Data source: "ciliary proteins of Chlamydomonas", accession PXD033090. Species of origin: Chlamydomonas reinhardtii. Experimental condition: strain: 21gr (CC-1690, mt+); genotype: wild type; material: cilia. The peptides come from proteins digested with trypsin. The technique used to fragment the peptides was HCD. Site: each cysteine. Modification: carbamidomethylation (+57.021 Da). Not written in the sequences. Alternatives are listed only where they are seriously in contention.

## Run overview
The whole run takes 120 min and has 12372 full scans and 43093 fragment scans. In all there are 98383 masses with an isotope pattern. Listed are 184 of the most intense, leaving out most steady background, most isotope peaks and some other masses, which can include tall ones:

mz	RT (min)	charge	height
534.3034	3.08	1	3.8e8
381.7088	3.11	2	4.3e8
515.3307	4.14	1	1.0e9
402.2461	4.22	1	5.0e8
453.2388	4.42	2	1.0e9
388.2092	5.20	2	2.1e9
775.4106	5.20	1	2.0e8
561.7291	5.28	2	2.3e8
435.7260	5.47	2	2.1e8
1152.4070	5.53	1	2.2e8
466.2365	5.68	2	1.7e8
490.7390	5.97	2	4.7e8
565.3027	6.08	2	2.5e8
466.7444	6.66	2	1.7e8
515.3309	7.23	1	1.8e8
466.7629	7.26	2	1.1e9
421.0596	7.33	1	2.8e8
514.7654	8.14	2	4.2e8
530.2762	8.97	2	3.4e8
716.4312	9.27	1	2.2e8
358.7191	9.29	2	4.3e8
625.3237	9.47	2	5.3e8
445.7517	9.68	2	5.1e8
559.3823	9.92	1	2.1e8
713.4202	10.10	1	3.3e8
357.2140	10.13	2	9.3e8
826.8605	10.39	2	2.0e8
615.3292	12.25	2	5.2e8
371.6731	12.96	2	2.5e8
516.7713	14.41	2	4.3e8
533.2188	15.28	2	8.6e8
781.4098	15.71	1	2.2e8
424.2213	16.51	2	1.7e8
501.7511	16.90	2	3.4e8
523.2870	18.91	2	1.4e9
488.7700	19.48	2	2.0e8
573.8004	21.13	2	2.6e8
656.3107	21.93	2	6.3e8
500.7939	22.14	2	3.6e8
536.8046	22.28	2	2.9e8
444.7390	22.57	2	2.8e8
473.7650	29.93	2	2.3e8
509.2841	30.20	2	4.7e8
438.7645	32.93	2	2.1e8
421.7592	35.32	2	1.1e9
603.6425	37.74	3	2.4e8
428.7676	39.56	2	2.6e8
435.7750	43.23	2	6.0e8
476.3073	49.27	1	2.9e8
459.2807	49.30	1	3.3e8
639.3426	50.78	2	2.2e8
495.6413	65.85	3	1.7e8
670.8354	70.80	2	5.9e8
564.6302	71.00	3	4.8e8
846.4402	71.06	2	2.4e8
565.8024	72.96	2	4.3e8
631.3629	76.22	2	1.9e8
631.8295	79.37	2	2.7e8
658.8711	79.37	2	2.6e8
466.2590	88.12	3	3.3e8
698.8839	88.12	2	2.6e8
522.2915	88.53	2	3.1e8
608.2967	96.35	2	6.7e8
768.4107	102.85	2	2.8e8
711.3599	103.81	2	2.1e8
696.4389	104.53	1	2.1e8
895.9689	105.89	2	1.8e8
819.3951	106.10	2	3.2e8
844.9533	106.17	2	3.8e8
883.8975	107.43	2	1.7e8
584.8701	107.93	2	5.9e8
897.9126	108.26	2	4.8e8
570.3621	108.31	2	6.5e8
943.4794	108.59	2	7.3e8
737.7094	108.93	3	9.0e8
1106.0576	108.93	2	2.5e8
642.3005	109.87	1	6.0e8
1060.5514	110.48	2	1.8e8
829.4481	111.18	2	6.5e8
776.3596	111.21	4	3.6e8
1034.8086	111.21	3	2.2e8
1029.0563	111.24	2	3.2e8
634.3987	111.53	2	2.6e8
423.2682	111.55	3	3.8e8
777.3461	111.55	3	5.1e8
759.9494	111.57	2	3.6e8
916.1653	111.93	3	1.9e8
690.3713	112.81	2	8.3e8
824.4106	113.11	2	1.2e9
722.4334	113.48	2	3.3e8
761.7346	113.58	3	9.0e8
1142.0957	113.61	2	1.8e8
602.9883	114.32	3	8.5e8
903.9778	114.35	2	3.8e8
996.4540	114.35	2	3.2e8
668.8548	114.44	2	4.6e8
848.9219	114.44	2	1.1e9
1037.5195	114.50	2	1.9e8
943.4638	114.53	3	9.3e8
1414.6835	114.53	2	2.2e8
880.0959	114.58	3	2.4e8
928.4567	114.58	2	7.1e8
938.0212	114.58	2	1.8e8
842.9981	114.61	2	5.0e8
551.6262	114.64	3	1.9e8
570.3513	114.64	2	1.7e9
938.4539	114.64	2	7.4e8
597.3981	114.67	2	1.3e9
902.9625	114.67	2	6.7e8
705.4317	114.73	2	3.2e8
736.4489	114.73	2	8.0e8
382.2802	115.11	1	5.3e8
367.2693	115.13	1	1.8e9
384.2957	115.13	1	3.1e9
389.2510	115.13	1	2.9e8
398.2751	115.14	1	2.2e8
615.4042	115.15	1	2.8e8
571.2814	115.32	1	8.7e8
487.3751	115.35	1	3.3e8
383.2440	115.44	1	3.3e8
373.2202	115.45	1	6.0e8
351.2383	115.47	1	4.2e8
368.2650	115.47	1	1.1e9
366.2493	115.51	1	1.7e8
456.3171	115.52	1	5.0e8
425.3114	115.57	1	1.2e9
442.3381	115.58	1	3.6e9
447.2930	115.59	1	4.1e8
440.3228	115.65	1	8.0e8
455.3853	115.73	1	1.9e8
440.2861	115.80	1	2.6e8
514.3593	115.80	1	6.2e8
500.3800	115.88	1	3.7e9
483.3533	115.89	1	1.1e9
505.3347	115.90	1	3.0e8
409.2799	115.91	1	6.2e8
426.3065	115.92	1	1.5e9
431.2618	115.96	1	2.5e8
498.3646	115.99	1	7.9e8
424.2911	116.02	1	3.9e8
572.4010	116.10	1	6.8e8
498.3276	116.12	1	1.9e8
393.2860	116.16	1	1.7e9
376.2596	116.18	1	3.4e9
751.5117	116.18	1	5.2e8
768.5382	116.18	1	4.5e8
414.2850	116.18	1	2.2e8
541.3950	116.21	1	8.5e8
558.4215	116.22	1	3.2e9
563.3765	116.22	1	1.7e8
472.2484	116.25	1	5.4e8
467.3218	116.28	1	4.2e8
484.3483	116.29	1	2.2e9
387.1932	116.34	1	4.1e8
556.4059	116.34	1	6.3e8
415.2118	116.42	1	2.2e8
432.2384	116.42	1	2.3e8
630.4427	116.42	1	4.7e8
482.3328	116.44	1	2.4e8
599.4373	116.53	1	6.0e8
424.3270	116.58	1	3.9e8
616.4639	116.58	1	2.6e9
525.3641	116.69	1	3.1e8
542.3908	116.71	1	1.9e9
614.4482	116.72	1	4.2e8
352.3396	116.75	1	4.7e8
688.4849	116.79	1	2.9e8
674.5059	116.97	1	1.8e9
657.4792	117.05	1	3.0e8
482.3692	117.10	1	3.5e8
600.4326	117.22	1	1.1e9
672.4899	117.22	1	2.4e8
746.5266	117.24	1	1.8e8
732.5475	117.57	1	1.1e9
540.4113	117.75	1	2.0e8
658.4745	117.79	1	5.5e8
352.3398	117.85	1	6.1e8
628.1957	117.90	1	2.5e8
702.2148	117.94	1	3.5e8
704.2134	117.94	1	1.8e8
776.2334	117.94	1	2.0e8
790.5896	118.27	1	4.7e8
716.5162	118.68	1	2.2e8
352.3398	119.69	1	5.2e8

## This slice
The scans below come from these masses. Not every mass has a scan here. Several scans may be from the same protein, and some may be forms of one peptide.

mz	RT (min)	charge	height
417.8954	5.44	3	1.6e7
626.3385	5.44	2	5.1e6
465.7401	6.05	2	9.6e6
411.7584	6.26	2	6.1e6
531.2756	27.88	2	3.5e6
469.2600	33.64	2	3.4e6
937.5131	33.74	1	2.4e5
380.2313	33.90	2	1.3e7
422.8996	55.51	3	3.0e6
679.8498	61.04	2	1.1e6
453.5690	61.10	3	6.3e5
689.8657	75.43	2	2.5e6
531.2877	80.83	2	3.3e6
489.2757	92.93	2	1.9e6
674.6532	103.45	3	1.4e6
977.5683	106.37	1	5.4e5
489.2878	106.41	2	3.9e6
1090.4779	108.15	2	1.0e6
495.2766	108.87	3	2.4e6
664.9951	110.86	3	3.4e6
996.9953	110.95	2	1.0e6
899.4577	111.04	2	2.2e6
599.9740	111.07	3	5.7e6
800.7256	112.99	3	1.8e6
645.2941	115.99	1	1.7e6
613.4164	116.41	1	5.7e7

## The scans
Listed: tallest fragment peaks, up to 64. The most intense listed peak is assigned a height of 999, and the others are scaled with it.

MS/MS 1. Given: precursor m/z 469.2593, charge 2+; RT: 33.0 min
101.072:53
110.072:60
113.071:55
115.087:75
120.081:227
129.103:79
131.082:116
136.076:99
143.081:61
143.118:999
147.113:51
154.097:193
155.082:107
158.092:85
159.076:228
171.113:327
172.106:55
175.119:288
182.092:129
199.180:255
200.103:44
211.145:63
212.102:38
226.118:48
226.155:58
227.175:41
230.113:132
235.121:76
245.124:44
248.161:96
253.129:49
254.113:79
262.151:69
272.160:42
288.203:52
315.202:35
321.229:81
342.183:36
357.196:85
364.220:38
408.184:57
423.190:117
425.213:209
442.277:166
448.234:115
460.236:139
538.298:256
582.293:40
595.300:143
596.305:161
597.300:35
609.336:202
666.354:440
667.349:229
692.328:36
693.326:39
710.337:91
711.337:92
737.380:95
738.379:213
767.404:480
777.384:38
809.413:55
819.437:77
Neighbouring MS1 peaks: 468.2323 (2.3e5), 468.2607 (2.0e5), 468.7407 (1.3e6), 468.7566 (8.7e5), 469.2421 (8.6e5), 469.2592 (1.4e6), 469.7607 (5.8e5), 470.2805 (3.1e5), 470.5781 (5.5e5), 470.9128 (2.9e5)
Call: GITGALYSR (prob. 0.99)
From: AAA+ ATPase domain-containing protein (CHLRE_16g685450v5, A0A2K3CUR8)
Assigned peaks: 175.119 = y1, 262.151 = y2, 425.213 = y3, 538.298 = y4, 609.336 = y5, 666.354 = y6, 767.404 = y7, 171.113 = b2, 272.160 = b3, 158.092 = y1-NH3, 245.124 = y2-NH3, 408.184 = y3-NH3, 143.118 = a2, 131.082 = int. TG-CO, 159.076 = int. TG, 212.102 = int. TGA-H2O, 230.113 = int. TGA, 136.076 = immonium Y

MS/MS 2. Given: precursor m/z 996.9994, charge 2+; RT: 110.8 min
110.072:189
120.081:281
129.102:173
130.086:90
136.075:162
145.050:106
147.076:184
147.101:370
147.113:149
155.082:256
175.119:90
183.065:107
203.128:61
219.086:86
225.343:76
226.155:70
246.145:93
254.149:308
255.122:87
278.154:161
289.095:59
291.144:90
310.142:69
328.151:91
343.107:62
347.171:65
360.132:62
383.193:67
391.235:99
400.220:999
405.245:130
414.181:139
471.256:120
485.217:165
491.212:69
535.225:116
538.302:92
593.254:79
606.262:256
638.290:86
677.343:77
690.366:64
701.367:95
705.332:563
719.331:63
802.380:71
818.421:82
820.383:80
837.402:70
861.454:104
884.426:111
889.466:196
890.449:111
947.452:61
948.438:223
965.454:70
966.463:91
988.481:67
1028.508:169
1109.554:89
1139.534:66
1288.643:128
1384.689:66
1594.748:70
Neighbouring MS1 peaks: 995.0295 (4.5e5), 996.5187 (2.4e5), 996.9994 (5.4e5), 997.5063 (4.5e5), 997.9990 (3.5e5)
Call: QCALHNLQPTEYFLMK (prob. 0.90)
From: AAA+ ATPase domain-containing protein (CHLRE_16g685450v5, A0A2K3CUR8)
Assigned peaks: 147.113 = y1, 278.154 = y2, 391.235 = y3, 538.302 = y4, 701.367 = y5, 1028.508 = y8, 289.095 = b2, 360.132 = b3, 837.402 = b7, 965.454 = b8, 129.102 = y1-H2O, 130.086 = y1-NH3, 1139.534 = y9-NH3, 343.107 = b3-NH3, 593.254 = b5-NH3, 820.383 = b7-NH3, 947.452 = b8-H2O, 948.438 = b8-NH3, 638.290 = b11-NH3(2+), 719.331 = b12-H2O(2+), 988.481 = precursor-NH3(2+), 328.151 = int. PTE, 491.212 = int. PTEY, 110.072 = immonium H, 120.081 = immonium F, 136.075 = immonium Y

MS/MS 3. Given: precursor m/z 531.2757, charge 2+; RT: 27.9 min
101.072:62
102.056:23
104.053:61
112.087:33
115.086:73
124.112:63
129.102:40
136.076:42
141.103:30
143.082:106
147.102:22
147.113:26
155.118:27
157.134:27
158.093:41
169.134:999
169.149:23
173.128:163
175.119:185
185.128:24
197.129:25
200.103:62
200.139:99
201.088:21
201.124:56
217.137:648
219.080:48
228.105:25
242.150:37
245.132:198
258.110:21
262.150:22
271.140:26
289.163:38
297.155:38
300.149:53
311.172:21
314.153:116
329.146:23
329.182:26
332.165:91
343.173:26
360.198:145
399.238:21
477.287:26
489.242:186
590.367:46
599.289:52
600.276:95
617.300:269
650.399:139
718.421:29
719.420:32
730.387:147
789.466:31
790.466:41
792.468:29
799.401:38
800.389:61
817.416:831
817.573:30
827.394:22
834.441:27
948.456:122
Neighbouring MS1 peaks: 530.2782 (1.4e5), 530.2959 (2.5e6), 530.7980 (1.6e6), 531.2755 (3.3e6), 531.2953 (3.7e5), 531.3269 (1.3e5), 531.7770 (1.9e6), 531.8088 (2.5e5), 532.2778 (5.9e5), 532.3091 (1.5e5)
Call: LMSLQEANR (prob. 0.99)
From: AAA+ ATPase domain-containing protein (CHLRE_16g685450v5, A0A2K3CUR8)
Assigned peaks: 175.119 = y1, 289.163 = y2, 360.198 = y3, 489.242 = y4, 617.300 = y5, 730.387 = y6, 817.416 = y7, 948.456 = y8, 245.132 = b2, 332.165 = b3, 158.093 = y1-NH3, 343.173 = y3-NH3, 599.289 = y5-H2O, 600.276 = y5-NH3, 300.149 = y5-H2O(2+), 799.401 = y7-H2O, 800.389 = y7-NH3, 314.153 = b3-H2O, 217.137 = a2, 173.128 = int. SL-CO, 201.088 = int. EA, 201.124 = int. SL, 219.080 = int. MS, 242.150 = int. LQ, 258.110 = int. QE, 311.172 = int. SLQ-H2O, 329.146 = int. QEA, 329.182 = int. SLQ, 101.072 = immonium Q, 102.056 = immonium E, 104.053 = immonium M, 112.087 = immonium R-NH3
Probably mixed in: AGAAAAPPPLAR [z=2] - 200.103 = b3, 271.140 = b4, 650.399 = y6, 792.468 = y8

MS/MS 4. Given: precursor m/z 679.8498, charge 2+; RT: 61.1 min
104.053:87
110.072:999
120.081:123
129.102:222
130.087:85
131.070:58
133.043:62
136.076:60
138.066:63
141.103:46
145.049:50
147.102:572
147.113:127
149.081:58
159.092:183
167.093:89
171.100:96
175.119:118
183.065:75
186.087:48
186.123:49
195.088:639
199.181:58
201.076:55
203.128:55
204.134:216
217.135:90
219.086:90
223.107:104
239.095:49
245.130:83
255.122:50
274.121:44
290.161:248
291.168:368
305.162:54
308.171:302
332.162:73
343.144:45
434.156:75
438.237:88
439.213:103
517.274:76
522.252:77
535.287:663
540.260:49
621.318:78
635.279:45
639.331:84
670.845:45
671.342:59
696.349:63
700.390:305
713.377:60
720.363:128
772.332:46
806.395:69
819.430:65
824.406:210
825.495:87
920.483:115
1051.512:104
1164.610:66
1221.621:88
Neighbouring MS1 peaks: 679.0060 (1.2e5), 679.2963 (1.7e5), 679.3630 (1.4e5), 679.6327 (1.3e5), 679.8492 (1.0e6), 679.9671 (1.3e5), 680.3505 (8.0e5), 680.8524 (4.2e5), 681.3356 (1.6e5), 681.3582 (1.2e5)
Call: HGLMTVGQPFSGK (prob. 0.99)
From: AAA+ ATPase domain-containing protein (CHLRE_16g685450v5, A0A2K3CUR8)
Assigned peaks: 147.113 = y1, 204.134 = y2, 291.168 = y3, 438.237 = y4, 535.287 = y5, 720.363 = y7, 819.430 = y8, 920.483 = y9, 1051.512 = y10, 1164.610 = y11, 1221.621 = y12, 195.088 = b2, 308.171 = b3, 439.213 = b4, 540.260 = b5, 639.331 = b6, 696.349 = b7, 824.406 = b8, 129.102 = y1-H2O, 130.087 = y1-NH3, 186.123 = y2-H2O, 517.274 = y5-H2O, 290.161 = b3-H2O, 522.252 = b5-H2O, 621.318 = b6-H2O, 806.395 = b8-H2O, 167.093 = a2, 670.845 = precursor-H2O(2+), 671.342 = precursor-NH3(2+), 186.087 = int. GQ, 217.135 = int. LM-CO, 245.130 = int. LM, 332.162 = int. MTV, 104.053 = immonium M, 110.072 = immonium H, 120.081 = immonium F

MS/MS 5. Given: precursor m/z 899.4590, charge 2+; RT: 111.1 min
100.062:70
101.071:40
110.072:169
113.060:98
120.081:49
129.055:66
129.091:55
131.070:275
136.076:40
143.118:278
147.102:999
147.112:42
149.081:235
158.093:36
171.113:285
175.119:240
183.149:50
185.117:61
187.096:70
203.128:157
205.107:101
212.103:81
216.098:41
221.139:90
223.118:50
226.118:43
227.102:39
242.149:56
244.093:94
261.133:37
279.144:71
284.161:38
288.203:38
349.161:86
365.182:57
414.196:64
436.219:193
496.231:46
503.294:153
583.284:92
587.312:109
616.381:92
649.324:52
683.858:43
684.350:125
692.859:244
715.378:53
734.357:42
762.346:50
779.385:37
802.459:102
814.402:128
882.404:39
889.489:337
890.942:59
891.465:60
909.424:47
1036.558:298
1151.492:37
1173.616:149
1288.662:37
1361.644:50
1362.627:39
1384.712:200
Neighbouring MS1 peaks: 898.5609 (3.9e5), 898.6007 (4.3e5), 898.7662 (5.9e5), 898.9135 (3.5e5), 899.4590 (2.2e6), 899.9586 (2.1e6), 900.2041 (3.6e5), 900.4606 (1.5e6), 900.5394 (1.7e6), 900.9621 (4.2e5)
Call: AVAGDPNHFSWLSQLR (prob. 0.99)
From: AAA+ ATPase domain-containing protein (CHLRE_16g685450v5, A0A2K3CUR8)
Assigned peaks: 175.119 = y1, 288.203 = y2, 503.294 = y4, 616.381 = y5, 802.459 = y6, 889.489 = y7, 1036.558 = y8, 1173.616 = y9, 587.312 = y9(2+), 1384.712 = y11, 692.859 = y11(2+), 814.402 = y14(2+), 171.113 = b2, 242.149 = b3, 414.196 = b5, 762.346 = b8, 909.424 = b9, 158.093 = y1-NH3, 683.858 = y11-H2O(2+), 684.350 = y11-NH3(2+), 143.118 = a2, 734.357 = a8, 890.942 = precursor-NH3(2+), 212.103 = int. PN, 216.098 = int. SQ, 244.093 = int. AGD, 349.161 = int. PNH, 496.231 = int. PNHF, 101.071 = immonium Q, 110.072 = immonium H, 120.081 = immonium F

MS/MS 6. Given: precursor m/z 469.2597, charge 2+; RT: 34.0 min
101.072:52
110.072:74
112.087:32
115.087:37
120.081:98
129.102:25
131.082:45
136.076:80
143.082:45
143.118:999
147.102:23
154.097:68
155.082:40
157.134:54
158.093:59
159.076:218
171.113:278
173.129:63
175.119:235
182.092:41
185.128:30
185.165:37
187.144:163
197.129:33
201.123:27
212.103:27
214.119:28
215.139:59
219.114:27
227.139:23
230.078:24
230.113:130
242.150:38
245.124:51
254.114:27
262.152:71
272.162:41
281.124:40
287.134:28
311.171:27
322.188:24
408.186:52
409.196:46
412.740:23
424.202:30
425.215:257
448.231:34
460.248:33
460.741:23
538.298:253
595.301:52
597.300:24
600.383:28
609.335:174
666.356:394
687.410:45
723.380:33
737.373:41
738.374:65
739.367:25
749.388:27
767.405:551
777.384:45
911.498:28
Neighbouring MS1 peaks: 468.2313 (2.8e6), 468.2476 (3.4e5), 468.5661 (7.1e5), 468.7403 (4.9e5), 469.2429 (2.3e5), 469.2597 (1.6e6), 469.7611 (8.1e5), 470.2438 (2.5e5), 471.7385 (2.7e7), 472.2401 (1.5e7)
The same precursor as scan 1. Recurring here: that scan's b3, y1, y2, y3, y4, y5, y6 and y7.
Call: GITGALYSR (prob. 0.99)
From: AAA+ ATPase domain-containing protein (CHLRE_16g685450v5, A0A2K3CUR8)
Assigned peaks: 175.119 = y1, 262.152 = y2, 425.215 = y3, 538.298 = y4, 609.335 = y5, 666.356 = y6, 767.405 = y7, 171.113 = b2, 272.162 = b3, 158.093 = y1-NH3, 245.124 = y2-NH3, 408.186 = y3-NH3, 749.388 = y7-H2O, 311.171 = b4-H2O, 143.118 = a2, 460.741 = precursor-NH3(2+), 131.082 = int. TG-CO, 157.134 = int. AL-CO, 159.076 = int. TG, 185.128 = int. AL, 187.144 = int. IT-CO, 197.129 = int. IT-H2O, 212.103 = int. TGA-H2O, 215.139 = int. IT, 230.113 = int. TGA, 242.150 = int. GAL, 112.087 = immonium R-NH3, 136.076 = immonium Y

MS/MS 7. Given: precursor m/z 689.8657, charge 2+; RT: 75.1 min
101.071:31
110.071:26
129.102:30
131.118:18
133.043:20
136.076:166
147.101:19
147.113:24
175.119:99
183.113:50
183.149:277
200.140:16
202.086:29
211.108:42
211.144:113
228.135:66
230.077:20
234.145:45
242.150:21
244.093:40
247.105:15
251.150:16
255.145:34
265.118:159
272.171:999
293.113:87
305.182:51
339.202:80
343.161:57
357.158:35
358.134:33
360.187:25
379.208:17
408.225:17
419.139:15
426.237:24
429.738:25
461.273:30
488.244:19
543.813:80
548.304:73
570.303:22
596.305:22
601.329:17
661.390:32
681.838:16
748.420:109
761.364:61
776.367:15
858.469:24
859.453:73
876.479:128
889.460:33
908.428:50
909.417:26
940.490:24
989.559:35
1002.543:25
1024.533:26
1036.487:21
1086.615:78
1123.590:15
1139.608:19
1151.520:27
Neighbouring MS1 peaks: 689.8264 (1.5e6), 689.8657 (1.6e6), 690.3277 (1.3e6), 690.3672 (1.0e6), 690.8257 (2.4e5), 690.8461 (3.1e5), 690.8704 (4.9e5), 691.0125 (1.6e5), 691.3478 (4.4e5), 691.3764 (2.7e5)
Call: YEPIQSISGVASK (prob. 0.99)
From: AAA+ ATPase domain-containing protein (CHLRE_16g685450v5, A0A2K3CUR8)
Assigned peaks: 147.113 = y1, 234.145 = y2, 305.182 = y3, 461.273 = y5, 548.304 = y6, 661.390 = y7, 748.420 = y8, 876.479 = y9, 989.559 = y10, 1086.615 = y11, 543.813 = y11(2+), 293.113 = b2, 129.102 = y1-H2O, 858.469 = y9-H2O, 859.453 = y9-NH3, 429.738 = y9-H2O(2+), 265.118 = a2, 339.202 = int. PIQ, 426.237 = int. PIQS, 101.071 = immonium Q, 136.076 = immonium Y
Probably mixed in: LNDQFCITDPR [z=2] - 175.119 = y1, 228.135 = b2, 272.171 = y2, 343.161 = b3, 488.244 = y4, 601.329 = y5, 761.364 = y6, 908.428 = y7, 1036.487 = y8, 1151.520 = y9

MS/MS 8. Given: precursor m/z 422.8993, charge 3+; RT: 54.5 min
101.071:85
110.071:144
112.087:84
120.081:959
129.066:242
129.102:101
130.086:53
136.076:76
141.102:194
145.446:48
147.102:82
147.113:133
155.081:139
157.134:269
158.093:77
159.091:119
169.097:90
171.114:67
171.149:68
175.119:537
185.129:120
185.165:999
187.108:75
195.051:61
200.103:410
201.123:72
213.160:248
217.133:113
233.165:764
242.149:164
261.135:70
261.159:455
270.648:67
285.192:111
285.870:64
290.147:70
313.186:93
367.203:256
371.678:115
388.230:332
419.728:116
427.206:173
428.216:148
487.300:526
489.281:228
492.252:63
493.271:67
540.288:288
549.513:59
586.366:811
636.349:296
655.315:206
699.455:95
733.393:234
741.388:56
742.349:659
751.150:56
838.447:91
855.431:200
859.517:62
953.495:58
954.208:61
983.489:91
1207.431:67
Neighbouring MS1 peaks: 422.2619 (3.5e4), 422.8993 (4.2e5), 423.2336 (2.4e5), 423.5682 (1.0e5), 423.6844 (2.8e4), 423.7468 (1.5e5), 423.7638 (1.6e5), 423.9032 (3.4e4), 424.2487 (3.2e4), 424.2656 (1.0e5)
Call: VLAGALSDLHDR (prob. 0.99)
From: AAA+ ATPase domain-containing protein (CHLRE_16g685450v5, A0A2K3CUR8)
Assigned peaks: 175.119 = y1, 290.147 = y2, 427.206 = y3, 540.288 = y4, 270.648 = y4(2+), 655.315 = y5, 742.349 = y6, 371.678 = y6(2+), 855.431 = y7, 428.216 = y7(2+), 983.489 = y9, 492.252 = y9(2+), 213.160 = b2, 158.093 = y1-NH3, 185.165 = a2, 200.103 = int. AGA, 242.149 = int. LAG, 313.186 = int. LAGA, 110.071 = immonium H, 112.087 = immonium R-NH3
Probably mixed in: FLVVAAAR [z=2] - 261.159 = b2, 388.230 = y4, 487.300 = y5, 586.366 = y6, 699.455 = y7

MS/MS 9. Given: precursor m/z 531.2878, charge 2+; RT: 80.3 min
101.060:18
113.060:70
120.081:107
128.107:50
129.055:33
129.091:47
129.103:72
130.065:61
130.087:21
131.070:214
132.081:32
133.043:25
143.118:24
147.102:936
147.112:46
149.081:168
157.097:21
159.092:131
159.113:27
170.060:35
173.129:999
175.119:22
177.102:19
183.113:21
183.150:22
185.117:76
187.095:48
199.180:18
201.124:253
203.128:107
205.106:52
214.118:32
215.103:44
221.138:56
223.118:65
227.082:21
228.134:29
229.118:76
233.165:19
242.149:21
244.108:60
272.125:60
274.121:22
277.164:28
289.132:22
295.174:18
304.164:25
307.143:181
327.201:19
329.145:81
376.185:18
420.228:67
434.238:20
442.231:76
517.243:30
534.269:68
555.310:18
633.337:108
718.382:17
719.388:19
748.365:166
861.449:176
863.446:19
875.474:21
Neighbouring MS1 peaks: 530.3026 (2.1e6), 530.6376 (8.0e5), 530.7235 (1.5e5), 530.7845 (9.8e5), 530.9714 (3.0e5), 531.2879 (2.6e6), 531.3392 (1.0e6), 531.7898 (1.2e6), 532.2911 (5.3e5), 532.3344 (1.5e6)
Call: SIIDVNLCK (prob. 0.99)
From: AAA+ ATPase domain-containing protein (CHLRE_16g685450v5, A0A2K3CUR8)
Assigned peaks: 147.112 = y1, 307.143 = y2, 420.228 = y3, 534.269 = y4, 633.337 = y5, 748.365 = y6, 861.449 = y7, 201.124 = b2, 129.103 = y1-H2O, 130.087 = y1-NH3, 289.132 = y2-H2O, 517.243 = y4-NH3, 183.113 = b2-H2O, 173.129 = a2, 327.201 = int. VNL, 329.145 = int. DVN, 442.231 = int. IDVN, 133.043 = immonium C(cam)

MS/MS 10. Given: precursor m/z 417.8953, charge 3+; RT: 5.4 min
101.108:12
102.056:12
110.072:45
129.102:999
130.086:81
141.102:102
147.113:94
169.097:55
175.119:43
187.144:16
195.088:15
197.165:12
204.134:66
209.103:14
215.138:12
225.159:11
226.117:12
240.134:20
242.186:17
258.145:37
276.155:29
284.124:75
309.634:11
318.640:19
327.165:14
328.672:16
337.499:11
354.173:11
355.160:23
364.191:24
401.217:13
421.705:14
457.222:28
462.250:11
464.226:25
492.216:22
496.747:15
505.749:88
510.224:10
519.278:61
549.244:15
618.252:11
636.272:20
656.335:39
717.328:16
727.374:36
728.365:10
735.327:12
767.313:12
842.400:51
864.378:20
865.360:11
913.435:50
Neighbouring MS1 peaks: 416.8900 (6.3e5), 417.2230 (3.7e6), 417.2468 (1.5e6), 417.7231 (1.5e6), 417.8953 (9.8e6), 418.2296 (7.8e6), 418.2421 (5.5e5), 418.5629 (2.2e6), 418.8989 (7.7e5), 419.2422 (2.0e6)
Call: IKPADAHGSVEK (prob. 0.99)
From: AAA+ ATPase domain-containing protein (CHLRE_16g685450v5, A0A2K3CUR8)
Assigned peaks: 147.113 = y1, 276.155 = y2, 519.278 = y5, 656.335 = y6, 328.672 = y6(2+), 727.374 = y7, 364.191 = y7(2+), 842.400 = y8, 421.705 = y8(2+), 913.435 = y9, 457.222 = y9(2+), 505.749 = y10(2+), 337.499 = y10(3+), 242.186 = b2, 129.102 = y1-H2O, 130.086 = y1-NH3, 258.145 = y2-H2O, 496.747 = y10-H2O(2+), 225.159 = b2-NH3, 284.124 = int. PAD, 355.160 = int. PADA, 549.244 = int. PADAHG, 101.108 = immonium K, 102.056 = immonium E, 110.072 = immonium H

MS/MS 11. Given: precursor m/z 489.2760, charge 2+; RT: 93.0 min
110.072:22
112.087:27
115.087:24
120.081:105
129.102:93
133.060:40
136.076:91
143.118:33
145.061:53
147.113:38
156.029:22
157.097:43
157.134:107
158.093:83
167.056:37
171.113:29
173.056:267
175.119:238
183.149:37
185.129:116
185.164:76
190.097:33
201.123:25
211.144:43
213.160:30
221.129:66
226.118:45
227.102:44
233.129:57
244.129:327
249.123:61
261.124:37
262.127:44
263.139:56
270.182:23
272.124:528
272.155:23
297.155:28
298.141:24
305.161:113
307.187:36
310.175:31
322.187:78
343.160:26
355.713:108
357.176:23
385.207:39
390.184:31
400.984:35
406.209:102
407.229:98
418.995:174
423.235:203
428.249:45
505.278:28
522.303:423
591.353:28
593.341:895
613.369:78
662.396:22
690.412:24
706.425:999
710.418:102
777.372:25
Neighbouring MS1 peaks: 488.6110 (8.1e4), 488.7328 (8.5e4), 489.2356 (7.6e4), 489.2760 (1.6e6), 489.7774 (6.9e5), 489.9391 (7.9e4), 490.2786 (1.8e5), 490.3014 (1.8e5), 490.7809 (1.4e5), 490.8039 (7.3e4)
Call: DGVLAVTFR (prob. 0.99)
From: AAA+ ATPase domain-containing protein (CHLRE_16g685450v5, A0A2K3CUR8)
Assigned peaks: 175.119 = y1, 322.187 = y2, 423.235 = y3, 522.303 = y4, 593.341 = y5, 706.425 = y6, 173.056 = b2, 272.124 = b3, 385.207 = b4, 158.093 = y1-NH3, 305.161 = y2-NH3, 406.209 = y3-NH3, 505.278 = y4-NH3, 145.061 = a2, 244.129 = a3, 129.102 = int. GV-CO, 143.118 = int. AV-CO, 157.097 = int. GV, 157.134 = int. LA-CO, 171.113 = int. AV, 185.129 = int. LA, 185.164 = int. VL-CO, 201.123 = int. VT, 213.160 = int. VL, 221.129 = int. TF-CO, 249.123 = int. TF, 270.182 = int. GVL, 112.087 = immonium R-NH3, 120.081 = immonium F

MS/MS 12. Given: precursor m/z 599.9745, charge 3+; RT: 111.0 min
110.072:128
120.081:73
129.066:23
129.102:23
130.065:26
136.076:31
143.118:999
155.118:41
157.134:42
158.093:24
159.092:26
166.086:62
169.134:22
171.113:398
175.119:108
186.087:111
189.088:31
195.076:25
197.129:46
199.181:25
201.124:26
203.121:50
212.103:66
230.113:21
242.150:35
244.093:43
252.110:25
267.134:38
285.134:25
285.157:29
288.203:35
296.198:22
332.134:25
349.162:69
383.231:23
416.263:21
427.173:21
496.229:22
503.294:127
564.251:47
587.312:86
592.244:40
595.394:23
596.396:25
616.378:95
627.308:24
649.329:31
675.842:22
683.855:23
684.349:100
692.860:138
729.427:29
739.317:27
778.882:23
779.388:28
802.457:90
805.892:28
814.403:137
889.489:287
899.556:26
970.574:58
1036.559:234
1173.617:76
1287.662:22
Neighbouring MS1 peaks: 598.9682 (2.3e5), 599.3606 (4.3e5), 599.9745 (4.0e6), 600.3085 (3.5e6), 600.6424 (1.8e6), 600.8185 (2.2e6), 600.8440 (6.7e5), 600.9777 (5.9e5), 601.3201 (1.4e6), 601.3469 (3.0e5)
The same neutral mass as scan 5, at another charge and at about the same time. Shared peaks include scan 5's y5, y6, y7, y8, y9, y9(2+), y11(2+) and y14(2+).
Call: AVAGDPNHFSWLSQLR (prob. 0.99)
From: AAA+ ATPase domain-containing protein (CHLRE_16g685450v5, A0A2K3CUR8)
Assigned peaks: 175.119 = y1, 288.203 = y2, 416.263 = y3, 503.294 = y4, 616.378 = y5, 802.457 = y6, 889.489 = y7, 1036.559 = y8, 1173.617 = y9, 587.312 = y9(2+), 1287.662 = y10, 692.860 = y11(2+), 778.882 = y13(2+), 814.403 = y14(2+), 171.113 = b2, 242.150 = b3, 158.093 = y1-NH3, 683.855 = y11-H2O(2+), 684.349 = y11-NH3(2+), 805.892 = y14-NH3(2+), 143.118 = a2, 129.066 = int. AG, 201.124 = int. LS, 212.103 = int. PN, 244.093 = int. AGD, 252.110 = int. NH, 285.134 = int. HF, 349.162 = int. PNH, 496.229 = int. PNHF, 110.072 = immonium H, 120.081 = immonium F, 159.092 = immonium W, 779.388 = y13(2+) iso1

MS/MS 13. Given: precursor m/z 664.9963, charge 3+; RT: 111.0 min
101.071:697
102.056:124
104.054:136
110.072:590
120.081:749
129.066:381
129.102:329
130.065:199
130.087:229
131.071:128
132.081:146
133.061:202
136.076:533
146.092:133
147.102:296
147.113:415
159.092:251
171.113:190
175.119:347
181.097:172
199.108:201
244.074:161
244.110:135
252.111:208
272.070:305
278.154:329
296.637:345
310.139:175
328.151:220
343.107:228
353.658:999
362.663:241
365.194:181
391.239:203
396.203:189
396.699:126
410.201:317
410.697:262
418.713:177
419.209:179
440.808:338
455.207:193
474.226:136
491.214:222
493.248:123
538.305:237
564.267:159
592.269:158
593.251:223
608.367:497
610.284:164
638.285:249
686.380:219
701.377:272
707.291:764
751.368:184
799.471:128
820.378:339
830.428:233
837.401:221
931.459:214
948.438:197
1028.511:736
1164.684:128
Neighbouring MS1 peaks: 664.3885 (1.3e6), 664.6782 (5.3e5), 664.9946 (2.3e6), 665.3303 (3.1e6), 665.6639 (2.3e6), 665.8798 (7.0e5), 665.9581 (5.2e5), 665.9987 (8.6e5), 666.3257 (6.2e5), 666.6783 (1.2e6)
Same neutral mass as scan 2, at another charge and at about the same time. Recurring here: that scan's b7, y1, y2, y3, y4, y5 and y8.
Call: QCALHNLQPTEYFLMK (prob. 0.99)
From: AAA+ ATPase domain-containing protein (CHLRE_16g685450v5, A0A2K3CUR8)
Assigned peaks: 147.113 = y1, 278.154 = y2, 391.239 = y3, 538.305 = y4, 701.377 = y5, 931.459 = y7, 1028.511 = y8, 610.284 = b5, 362.663 = b6(2+), 837.401 = b7, 419.209 = b7(2+), 129.102 = y1-H2O, 130.087 = y1-NH3, 272.070 = b2-NH3, 343.107 = b3-NH3, 455.207 = b4-H2O, 592.269 = b5-H2O, 593.251 = b5-NH3, 296.637 = b5-H2O(2+), 707.291 = b6-NH3, 353.658 = b6-H2O(2+), 820.378 = b7-NH3, 410.201 = b7-H2O(2+), 410.697 = b7-NH3(2+), 948.438 = b8-NH3, 474.226 = b8-H2O(2+), 638.285 = b11-NH3(2+), 101.071 = a1, 171.113 = int. PT-CO, 181.097 = int. PT-H2O, 199.108 = int. PT, 252.111 = int. HN, 310.139 = int. PTE-H2O, 328.151 = int. PTE, 365.194 = int. LHN, 491.214 = int. PTEY, 751.368 = int. PTEYFL, 102.056 = immonium E, 104.054 = immonium M, 110.072 = immonium H, 120.081 = immonium F, 136.076 = immonium Y

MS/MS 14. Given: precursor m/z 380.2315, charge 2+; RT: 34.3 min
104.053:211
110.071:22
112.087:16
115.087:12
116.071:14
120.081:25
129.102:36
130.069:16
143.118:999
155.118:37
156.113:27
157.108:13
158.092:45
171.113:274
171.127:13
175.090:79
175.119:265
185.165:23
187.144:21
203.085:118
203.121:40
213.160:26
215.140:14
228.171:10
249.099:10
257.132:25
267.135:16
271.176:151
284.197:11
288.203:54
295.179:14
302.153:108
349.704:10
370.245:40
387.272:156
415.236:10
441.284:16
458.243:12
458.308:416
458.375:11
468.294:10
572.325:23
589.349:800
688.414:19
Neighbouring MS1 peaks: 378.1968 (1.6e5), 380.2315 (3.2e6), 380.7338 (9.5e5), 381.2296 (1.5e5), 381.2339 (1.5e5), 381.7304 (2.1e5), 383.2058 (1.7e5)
Call: AVMAVLR (prob. 0.99)
From: AAA+ ATPase domain-containing protein (CHLRE_16g685450v5, A0A2K3CUR8)
Assigned peaks: 175.119 = y1, 288.203 = y2, 387.272 = y3, 458.308 = y4, 589.349 = y5, 295.179 = y5(2+), 688.414 = y6, 171.113 = b2, 302.153 = b3, 157.108 = y1-H2O, 158.092 = y1-NH3, 271.176 = y2-NH3, 370.245 = y3-NH3, 441.284 = y4-NH3, 572.325 = y5-NH3, 143.118 = a2, 175.090 = int. MA-CO, 185.165 = int. VL-CO, 203.085 = int. MA, 213.160 = int. VL, 284.197 = int. AVL, 415.236 = int. MAVL, 104.053 = immonium M, 112.087 = immonium R-NH3

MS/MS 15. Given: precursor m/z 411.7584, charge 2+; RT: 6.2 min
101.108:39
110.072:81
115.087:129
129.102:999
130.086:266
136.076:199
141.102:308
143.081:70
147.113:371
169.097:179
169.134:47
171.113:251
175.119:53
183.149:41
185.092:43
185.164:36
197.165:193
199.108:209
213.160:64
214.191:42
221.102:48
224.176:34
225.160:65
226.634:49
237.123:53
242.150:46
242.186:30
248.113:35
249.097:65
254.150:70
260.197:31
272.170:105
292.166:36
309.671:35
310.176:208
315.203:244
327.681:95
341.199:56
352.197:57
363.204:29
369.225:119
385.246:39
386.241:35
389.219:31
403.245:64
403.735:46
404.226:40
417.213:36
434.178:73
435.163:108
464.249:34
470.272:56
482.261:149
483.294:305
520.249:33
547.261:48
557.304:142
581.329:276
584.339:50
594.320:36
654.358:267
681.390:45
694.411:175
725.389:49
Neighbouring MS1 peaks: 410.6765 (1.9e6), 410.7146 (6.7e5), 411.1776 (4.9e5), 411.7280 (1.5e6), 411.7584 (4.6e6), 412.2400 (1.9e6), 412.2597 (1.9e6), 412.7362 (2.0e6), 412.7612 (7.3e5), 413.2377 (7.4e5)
Call: KIVATYK (prob. 0.98)
From: AAA+ ATPase domain-containing protein (CHLRE_16g685450v5, A0A2K3CUR8)
Assigned peaks: 147.113 = y1, 310.176 = y2, 482.261 = y4, 581.329 = y5, 694.411 = y6, 242.186 = b2, 129.102 = y1-H2O, 130.086 = y1-NH3, 292.166 = y2-H2O, 464.249 = y4-H2O, 224.176 = b2-H2O, 225.160 = b2-NH3, 101.108 = a1, 214.191 = a2, 403.245 = precursor-NH3(2+), 385.246 = int. IVAT, 136.076 = immonium Y

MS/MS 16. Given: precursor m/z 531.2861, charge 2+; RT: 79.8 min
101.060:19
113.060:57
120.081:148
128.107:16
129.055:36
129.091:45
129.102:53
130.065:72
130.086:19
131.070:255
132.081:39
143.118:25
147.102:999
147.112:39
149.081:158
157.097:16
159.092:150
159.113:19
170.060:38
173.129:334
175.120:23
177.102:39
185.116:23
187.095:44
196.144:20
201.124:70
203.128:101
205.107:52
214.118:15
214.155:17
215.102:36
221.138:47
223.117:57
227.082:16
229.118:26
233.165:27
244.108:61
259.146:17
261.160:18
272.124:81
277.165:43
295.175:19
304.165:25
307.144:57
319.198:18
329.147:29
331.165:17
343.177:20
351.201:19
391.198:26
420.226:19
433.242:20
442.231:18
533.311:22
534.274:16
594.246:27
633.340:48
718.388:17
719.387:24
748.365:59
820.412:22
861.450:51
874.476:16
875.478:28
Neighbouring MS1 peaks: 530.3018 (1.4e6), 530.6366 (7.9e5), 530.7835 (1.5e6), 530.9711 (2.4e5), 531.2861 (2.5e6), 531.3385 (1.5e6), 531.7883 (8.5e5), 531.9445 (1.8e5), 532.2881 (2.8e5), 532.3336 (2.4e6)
Same precursor as scan 9. The peaks in common include scan 9's b2, y1, y2, y3, y4, y5, y6 and y7.
Call: SIIDVNLCK (prob. 0.99)
From: AAA+ ATPase domain-containing protein (CHLRE_16g685450v5, A0A2K3CUR8)
Assigned peaks: 147.112 = y1, 307.144 = y2, 420.226 = y3, 534.274 = y4, 633.340 = y5, 748.365 = y6, 861.450 = y7, 201.124 = b2, 129.102 = y1-H2O, 130.086 = y1-NH3, 173.129 = a2

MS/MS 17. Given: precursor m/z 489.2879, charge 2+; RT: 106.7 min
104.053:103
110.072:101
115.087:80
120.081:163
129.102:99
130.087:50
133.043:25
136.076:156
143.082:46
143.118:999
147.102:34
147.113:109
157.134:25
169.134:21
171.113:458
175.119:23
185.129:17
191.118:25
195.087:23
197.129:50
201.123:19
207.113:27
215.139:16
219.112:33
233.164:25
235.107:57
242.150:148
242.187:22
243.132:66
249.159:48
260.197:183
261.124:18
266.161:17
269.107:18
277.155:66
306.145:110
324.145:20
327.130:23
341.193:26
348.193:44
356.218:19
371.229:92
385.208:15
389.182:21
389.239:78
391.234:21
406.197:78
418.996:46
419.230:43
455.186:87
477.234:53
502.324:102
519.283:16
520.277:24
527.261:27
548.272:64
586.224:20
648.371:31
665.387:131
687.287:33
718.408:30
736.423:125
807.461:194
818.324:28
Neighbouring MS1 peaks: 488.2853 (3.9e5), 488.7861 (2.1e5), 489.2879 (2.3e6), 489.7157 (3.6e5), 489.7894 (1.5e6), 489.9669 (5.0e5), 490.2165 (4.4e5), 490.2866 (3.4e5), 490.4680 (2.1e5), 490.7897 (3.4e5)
Call: GLAAYLELK (prob. 0.99)
From: AAA+ ATPase domain-containing protein (CHLRE_16g685450v5, A0A2K3CUR8)
Assigned peaks: 147.113 = y1, 260.197 = y2, 389.239 = y3, 502.324 = y4, 665.387 = y5, 736.423 = y6, 807.461 = y7, 171.113 = b2, 242.150 = b3, 129.102 = y1-H2O, 130.087 = y1-NH3, 242.187 = y2-H2O, 371.229 = y3-H2O, 718.408 = y6-H2O, 143.118 = a2, 115.087 = int. AA-CO, 143.082 = int. AA, 157.134 = int. LA-CO, 185.129 = int. LA, 207.113 = int. AY-CO, 215.139 = int. LE-CO, 235.107 = int. AY, 243.132 = int. LE, 249.159 = int. YL-CO, 277.155 = int. YL, 306.145 = int. AAY, 348.193 = int. AYL, 356.218 = int. LEL, 406.197 = int. YLE, 419.230 = int. LAAY, 477.234 = int. AYLE, 519.283 = int. YLEL, 136.076 = immonium Y
Probably mixed in: MWHMPGGDLIMCGEGHK [z=4] - 341.193 = y3, 455.186 = b3, 527.261 = y5, 586.224 = b4, 687.287 = y6, 818.324 = y7

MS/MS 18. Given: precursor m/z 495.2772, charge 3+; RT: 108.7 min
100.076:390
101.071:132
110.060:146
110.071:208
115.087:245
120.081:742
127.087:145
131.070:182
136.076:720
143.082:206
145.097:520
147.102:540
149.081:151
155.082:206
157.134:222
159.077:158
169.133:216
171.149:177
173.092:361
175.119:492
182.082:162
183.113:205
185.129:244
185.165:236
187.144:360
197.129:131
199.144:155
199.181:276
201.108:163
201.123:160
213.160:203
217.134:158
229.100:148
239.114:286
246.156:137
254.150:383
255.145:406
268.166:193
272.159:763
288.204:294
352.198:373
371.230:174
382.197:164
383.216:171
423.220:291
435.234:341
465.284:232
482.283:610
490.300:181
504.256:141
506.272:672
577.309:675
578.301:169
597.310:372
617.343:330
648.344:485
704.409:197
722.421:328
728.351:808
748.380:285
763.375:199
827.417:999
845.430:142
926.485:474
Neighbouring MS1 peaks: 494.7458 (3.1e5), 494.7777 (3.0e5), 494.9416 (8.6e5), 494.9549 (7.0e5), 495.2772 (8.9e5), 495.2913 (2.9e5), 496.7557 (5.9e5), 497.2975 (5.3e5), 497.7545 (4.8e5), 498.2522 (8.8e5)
Call: ATLSALVVMDVHAR selected as M+1 (prob. 0.99)
From: AAA+ ATPase domain-containing protein (CHLRE_16g685450v5, A0A2K3CUR8)
Assigned peaks: 175.119 = y1, 246.156 = y2, 383.216 = y3, 482.283 = y4, 597.310 = y5, 728.351 = y6, 827.417 = y7, 926.485 = y8, 173.092 = b2, 155.082 = b2-H2O, 268.166 = b3-H2O, 145.097 = a2, 254.150 = int. LSA-H2O, 272.159 = int. LSA, 371.230 = int. SALV, 110.071 = immonium H

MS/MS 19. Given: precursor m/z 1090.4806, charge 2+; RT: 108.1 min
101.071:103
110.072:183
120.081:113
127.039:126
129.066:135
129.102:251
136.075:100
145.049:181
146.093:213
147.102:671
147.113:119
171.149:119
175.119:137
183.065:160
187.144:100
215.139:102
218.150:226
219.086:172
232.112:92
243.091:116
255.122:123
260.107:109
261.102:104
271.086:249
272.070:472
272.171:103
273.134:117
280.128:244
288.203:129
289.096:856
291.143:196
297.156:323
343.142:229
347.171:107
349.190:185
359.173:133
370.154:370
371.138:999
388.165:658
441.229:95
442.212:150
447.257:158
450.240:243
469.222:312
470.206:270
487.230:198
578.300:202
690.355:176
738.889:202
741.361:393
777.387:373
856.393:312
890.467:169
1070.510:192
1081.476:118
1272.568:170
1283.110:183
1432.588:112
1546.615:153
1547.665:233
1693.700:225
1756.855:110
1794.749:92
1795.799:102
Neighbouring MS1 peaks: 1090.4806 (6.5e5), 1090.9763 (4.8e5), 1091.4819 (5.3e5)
Call: QCVVFNCSDTLDYQTMAK (prob. 0.99)
From: AAA+ ATPase domain-containing protein (CHLRE_16g685450v5, A0A2K3CUR8)
Assigned peaks: 147.113 = y1, 218.150 = y2, 349.190 = y3, 450.240 = y4, 578.300 = y5, 741.361 = y6, 856.393 = y7, 1070.510 = y9, 1272.568 = y11, 1432.588 = y12, 1693.700 = y14, 289.096 = b2, 388.165 = b3, 487.230 = b4, 129.102 = y1-H2O, 271.086 = b2-H2O, 272.070 = b2-NH3, 370.154 = b3-H2O, 371.138 = b3-NH3, 469.222 = b4-H2O, 470.206 = b4-NH3, 101.071 = a1, 261.102 = a2, 1081.476 = precursor-H2O(2+), 187.144 = int. TL-CO, 215.139 = int. TL, 232.112 = int. CV-CO, 260.107 = int. CV, 359.173 = int. CVV, 120.081 = immonium F, 136.075 = immonium Y

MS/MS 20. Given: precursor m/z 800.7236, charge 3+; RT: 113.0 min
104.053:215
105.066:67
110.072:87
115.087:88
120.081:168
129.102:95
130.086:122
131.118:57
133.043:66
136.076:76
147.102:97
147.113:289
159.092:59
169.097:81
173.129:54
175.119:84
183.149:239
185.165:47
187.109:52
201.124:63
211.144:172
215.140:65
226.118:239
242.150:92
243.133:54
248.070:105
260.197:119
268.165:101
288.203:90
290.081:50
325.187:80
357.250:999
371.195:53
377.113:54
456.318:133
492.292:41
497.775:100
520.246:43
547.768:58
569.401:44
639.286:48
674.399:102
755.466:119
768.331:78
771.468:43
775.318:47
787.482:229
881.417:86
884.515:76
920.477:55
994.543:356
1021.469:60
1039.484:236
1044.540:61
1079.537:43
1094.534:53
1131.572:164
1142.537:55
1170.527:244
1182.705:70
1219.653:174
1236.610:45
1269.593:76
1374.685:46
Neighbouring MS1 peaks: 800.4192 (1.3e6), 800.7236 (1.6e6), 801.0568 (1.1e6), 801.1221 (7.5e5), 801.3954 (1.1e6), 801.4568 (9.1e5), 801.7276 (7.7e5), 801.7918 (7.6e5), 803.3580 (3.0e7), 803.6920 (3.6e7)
Call: FEGPHAEITGMVSCEGELVPLK (prob. 0.99)
From: AAA+ ATPase domain-containing protein (CHLRE_16g685450v5, A0A2K3CUR8)
Assigned peaks: 147.113 = y1, 260.197 = y2, 357.250 = y3, 456.318 = y4, 569.401 = y5, 755.466 = y7, 884.515 = y8, 1044.540 = y9, 1131.572 = y10, 639.286 = b6, 768.331 = b7, 881.417 = b8, 1039.484 = b10, 520.246 = b10(2+), 1170.527 = b11, 1269.593 = b12, 129.102 = y1-H2O, 130.086 = y1-NH3, 1021.469 = b10-H2O, 1142.537 = a11, 169.097 = int. VS-H2O, 183.149 = int. PL-CO, 187.109 = int. VS, 211.144 = int. PL, 215.140 = int. IT, 243.133 = int. EI, 248.070 = int. SC, 290.081 = int. CE, 377.113 = int. SCE, 104.053 = immonium M, 110.072 = immonium H, 120.081 = immonium F, 133.043 = immonium C(cam)

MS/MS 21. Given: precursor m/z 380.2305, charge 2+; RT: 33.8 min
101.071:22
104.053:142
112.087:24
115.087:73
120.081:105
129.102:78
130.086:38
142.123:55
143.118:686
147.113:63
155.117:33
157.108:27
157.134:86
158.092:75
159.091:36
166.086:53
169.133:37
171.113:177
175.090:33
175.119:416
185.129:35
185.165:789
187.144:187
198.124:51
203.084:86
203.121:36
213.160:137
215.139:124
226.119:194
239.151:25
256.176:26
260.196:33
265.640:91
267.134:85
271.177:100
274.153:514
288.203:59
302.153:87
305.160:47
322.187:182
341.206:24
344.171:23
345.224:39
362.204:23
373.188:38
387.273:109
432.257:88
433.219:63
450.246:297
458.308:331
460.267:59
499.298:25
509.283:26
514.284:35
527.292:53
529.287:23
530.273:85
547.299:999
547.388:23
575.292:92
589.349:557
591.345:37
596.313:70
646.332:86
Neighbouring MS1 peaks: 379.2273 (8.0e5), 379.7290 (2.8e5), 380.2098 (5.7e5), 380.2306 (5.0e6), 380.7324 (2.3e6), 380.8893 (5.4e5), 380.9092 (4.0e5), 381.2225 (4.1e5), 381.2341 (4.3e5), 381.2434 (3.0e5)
The same precursor as scan 14. Recurring here: that scan's b2, b3, y1, y2, y3, y4 and y5.
Call: AVMAVLR (prob. 0.99)
From: AAA+ ATPase domain-containing protein (CHLRE_16g685450v5, A0A2K3CUR8)
Assigned peaks: 175.119 = y1, 288.203 = y2, 387.273 = y3, 458.308 = y4, 589.349 = y5, 171.113 = b2, 302.153 = b3, 373.188 = b4, 157.108 = y1-H2O, 158.092 = y1-NH3, 271.177 = y2-NH3, 143.118 = a2, 104.053 = immonium M, 112.087 = immonium R-NH3

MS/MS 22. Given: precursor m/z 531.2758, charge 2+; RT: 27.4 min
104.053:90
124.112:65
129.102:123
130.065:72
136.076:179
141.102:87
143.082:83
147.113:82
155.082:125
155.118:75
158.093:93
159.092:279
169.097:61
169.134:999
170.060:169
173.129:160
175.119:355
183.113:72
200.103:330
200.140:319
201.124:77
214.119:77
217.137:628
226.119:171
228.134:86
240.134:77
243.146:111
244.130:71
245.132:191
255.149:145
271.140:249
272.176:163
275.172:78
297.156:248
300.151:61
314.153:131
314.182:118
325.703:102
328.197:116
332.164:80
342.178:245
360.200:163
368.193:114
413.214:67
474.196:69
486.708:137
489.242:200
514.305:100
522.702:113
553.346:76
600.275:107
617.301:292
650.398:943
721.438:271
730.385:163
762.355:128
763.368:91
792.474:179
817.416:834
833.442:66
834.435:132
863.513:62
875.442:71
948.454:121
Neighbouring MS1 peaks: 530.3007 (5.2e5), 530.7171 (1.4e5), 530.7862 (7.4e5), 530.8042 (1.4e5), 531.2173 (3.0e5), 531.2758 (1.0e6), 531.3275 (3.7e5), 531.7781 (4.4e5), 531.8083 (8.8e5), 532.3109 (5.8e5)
Same precursor as scan 3. Recurring here: scan 3's b3, y1, y3, y4, y5, y6, y7 and y8.
Call: LMSLQEANR (prob. 0.99)
From: AAA+ ATPase domain-containing protein (CHLRE_16g685450v5, A0A2K3CUR8)
Assigned peaks: 175.119 = y1, 360.200 = y3, 489.242 = y4, 617.301 = y5, 730.385 = y6, 817.416 = y7, 948.454 = y8, 245.132 = b2, 332.164 = b3, 158.093 = y1-NH3, 600.275 = y5-NH3, 300.151 = y5-H2O(2+), 314.153 = b3-H2O, 217.137 = a2, 104.053 = immonium M
Probably mixed in: AGAAAAPPPLAR [z=2] - 200.103 = b3, 271.140 = b4, 342.178 = b5, 413.214 = b6, 553.346 = y5, 650.398 = y6, 721.438 = y7, 792.474 = y8, 863.513 = y9

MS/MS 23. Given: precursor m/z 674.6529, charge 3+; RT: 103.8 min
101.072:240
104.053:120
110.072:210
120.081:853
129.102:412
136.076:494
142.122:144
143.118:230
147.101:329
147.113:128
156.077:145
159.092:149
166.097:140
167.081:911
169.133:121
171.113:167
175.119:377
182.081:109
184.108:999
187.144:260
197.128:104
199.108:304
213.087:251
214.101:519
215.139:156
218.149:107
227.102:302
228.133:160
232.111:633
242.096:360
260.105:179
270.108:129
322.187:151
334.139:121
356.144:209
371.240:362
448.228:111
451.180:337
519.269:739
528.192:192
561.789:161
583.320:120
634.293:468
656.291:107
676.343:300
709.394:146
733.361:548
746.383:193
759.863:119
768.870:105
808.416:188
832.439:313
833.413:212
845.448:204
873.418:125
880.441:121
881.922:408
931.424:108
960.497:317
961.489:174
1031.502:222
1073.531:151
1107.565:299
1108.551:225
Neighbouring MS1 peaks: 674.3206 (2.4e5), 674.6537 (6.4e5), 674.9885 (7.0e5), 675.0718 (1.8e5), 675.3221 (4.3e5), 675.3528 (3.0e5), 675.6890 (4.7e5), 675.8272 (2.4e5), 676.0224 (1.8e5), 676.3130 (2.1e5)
Call: QMPEEGDKFQVVDASWR (prob. 0.99)
From: AAA+ ATPase domain-containing protein (CHLRE_16g685450v5, A0A2K3CUR8)
Assigned peaks: 175.119 = y1, 448.228 = y3, 519.269 = y4, 634.293 = y5, 733.361 = y6, 832.439 = y7, 960.497 = y8, 1107.565 = y9, 768.870 = y13(2+), 833.413 = y14(2+), 881.922 = y15(2+), 260.105 = b2, 759.863 = y13-H2O(2+), 873.418 = y15-NH3(2+), 242.096 = b2-H2O, 101.072 = a1, 232.111 = a2, 356.144 = int. PEE, 528.192 = int. PEEGD, 656.291 = int. PEEGDK, 104.053 = immonium M, 120.081 = immonium F, 159.092 = immonium W

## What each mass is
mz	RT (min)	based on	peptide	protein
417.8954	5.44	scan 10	IKPADAHGSVEK	AAA+ ATPase domain-containing protein (A0A2K3CUR8)
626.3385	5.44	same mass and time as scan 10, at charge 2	IKPADAHGSVEK	AAA+ ATPase domain-containing protein (A0A2K3CUR8)
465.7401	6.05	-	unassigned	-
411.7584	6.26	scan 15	KIVATYK	AAA+ ATPase domain-containing protein (A0A2K3CUR8)
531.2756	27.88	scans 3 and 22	LMSLQEANR	AAA+ ATPase domain-containing protein (A0A2K3CUR8)
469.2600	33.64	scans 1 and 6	GITGALYSR	AAA+ ATPase domain-containing protein (A0A2K3CUR8)
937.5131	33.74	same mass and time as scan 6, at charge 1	GITGALYSR	AAA+ ATPase domain-containing protein (A0A2K3CUR8)
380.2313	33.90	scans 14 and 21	AVMAVLR	AAA+ ATPase domain-containing protein (A0A2K3CUR8)
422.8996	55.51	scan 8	VLAGALSDLHDR	AAA+ ATPase domain-containing protein (A0A2K3CUR8)
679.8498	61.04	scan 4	HGLMTVGQPFSGK	AAA+ ATPase domain-containing protein (A0A2K3CUR8)
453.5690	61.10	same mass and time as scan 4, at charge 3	HGLMTVGQPFSGK	AAA+ ATPase domain-containing protein (A0A2K3CUR8)
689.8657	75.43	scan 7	YEPIQSISGVASK	AAA+ ATPase domain-containing protein (A0A2K3CUR8)
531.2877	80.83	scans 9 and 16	SIIDVNLCK	AAA+ ATPase domain-containing protein (A0A2K3CUR8)
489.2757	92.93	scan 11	DGVLAVTFR	AAA+ ATPase domain-containing protein (A0A2K3CUR8)
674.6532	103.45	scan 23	QMPEEGDKFQVVDASWR	AAA+ ATPase domain-containing protein (A0A2K3CUR8)
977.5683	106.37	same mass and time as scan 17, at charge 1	GLAAYLELK	AAA+ ATPase domain-containing protein (A0A2K3CUR8)
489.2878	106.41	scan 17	GLAAYLELK	AAA+ ATPase domain-containing protein (A0A2K3CUR8)
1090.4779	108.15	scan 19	QCVVFNCSDTLDYQTMAK	AAA+ ATPase domain-containing protein (A0A2K3CUR8)
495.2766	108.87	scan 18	ATLSALVVMDVHAR selected as M+1	AAA+ ATPase domain-containing protein (A0A2K3CUR8)
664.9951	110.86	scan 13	QCALHNLQPTEYFLMK	AAA+ ATPase domain-containing protein (A0A2K3CUR8)
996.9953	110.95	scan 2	QCALHNLQPTEYFLMK	AAA+ ATPase domain-containing protein (A0A2K3CUR8)
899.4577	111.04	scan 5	AVAGDPNHFSWLSQLR	AAA+ ATPase domain-containing protein (A0A2K3CUR8)
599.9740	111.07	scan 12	AVAGDPNHFSWLSQLR	AAA+ ATPase domain-containing protein (A0A2K3CUR8)
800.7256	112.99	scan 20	FEGPHAEITGMVSCEGELVPLK	AAA+ ATPase domain-containing protein (A0A2K3CUR8)
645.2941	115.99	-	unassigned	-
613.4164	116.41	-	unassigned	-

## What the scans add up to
- Scans 1, 2, 3, 4, 5, 6, 7, 8, 9, 10, 11, 12, 13, 14, 15, 16, 17, 18, 19, 20, 21, 22 and 23: 17 peptides of AAA+ ATPase domain-containing protein (CHLRE_16g685450v5, A0A2K3CUR8). These scans cover residues 957-969, 1074-1090, 1112-1120, 1128-1136, 1180-1201, 1204-1215, 1308-1321, 1332-1347, 1434-1451, 1566-1572, 1590-1596, 1617-1625, 1662-1677, 1689-1701, 1707-1727 and 1756-1764 of its 4209 residues.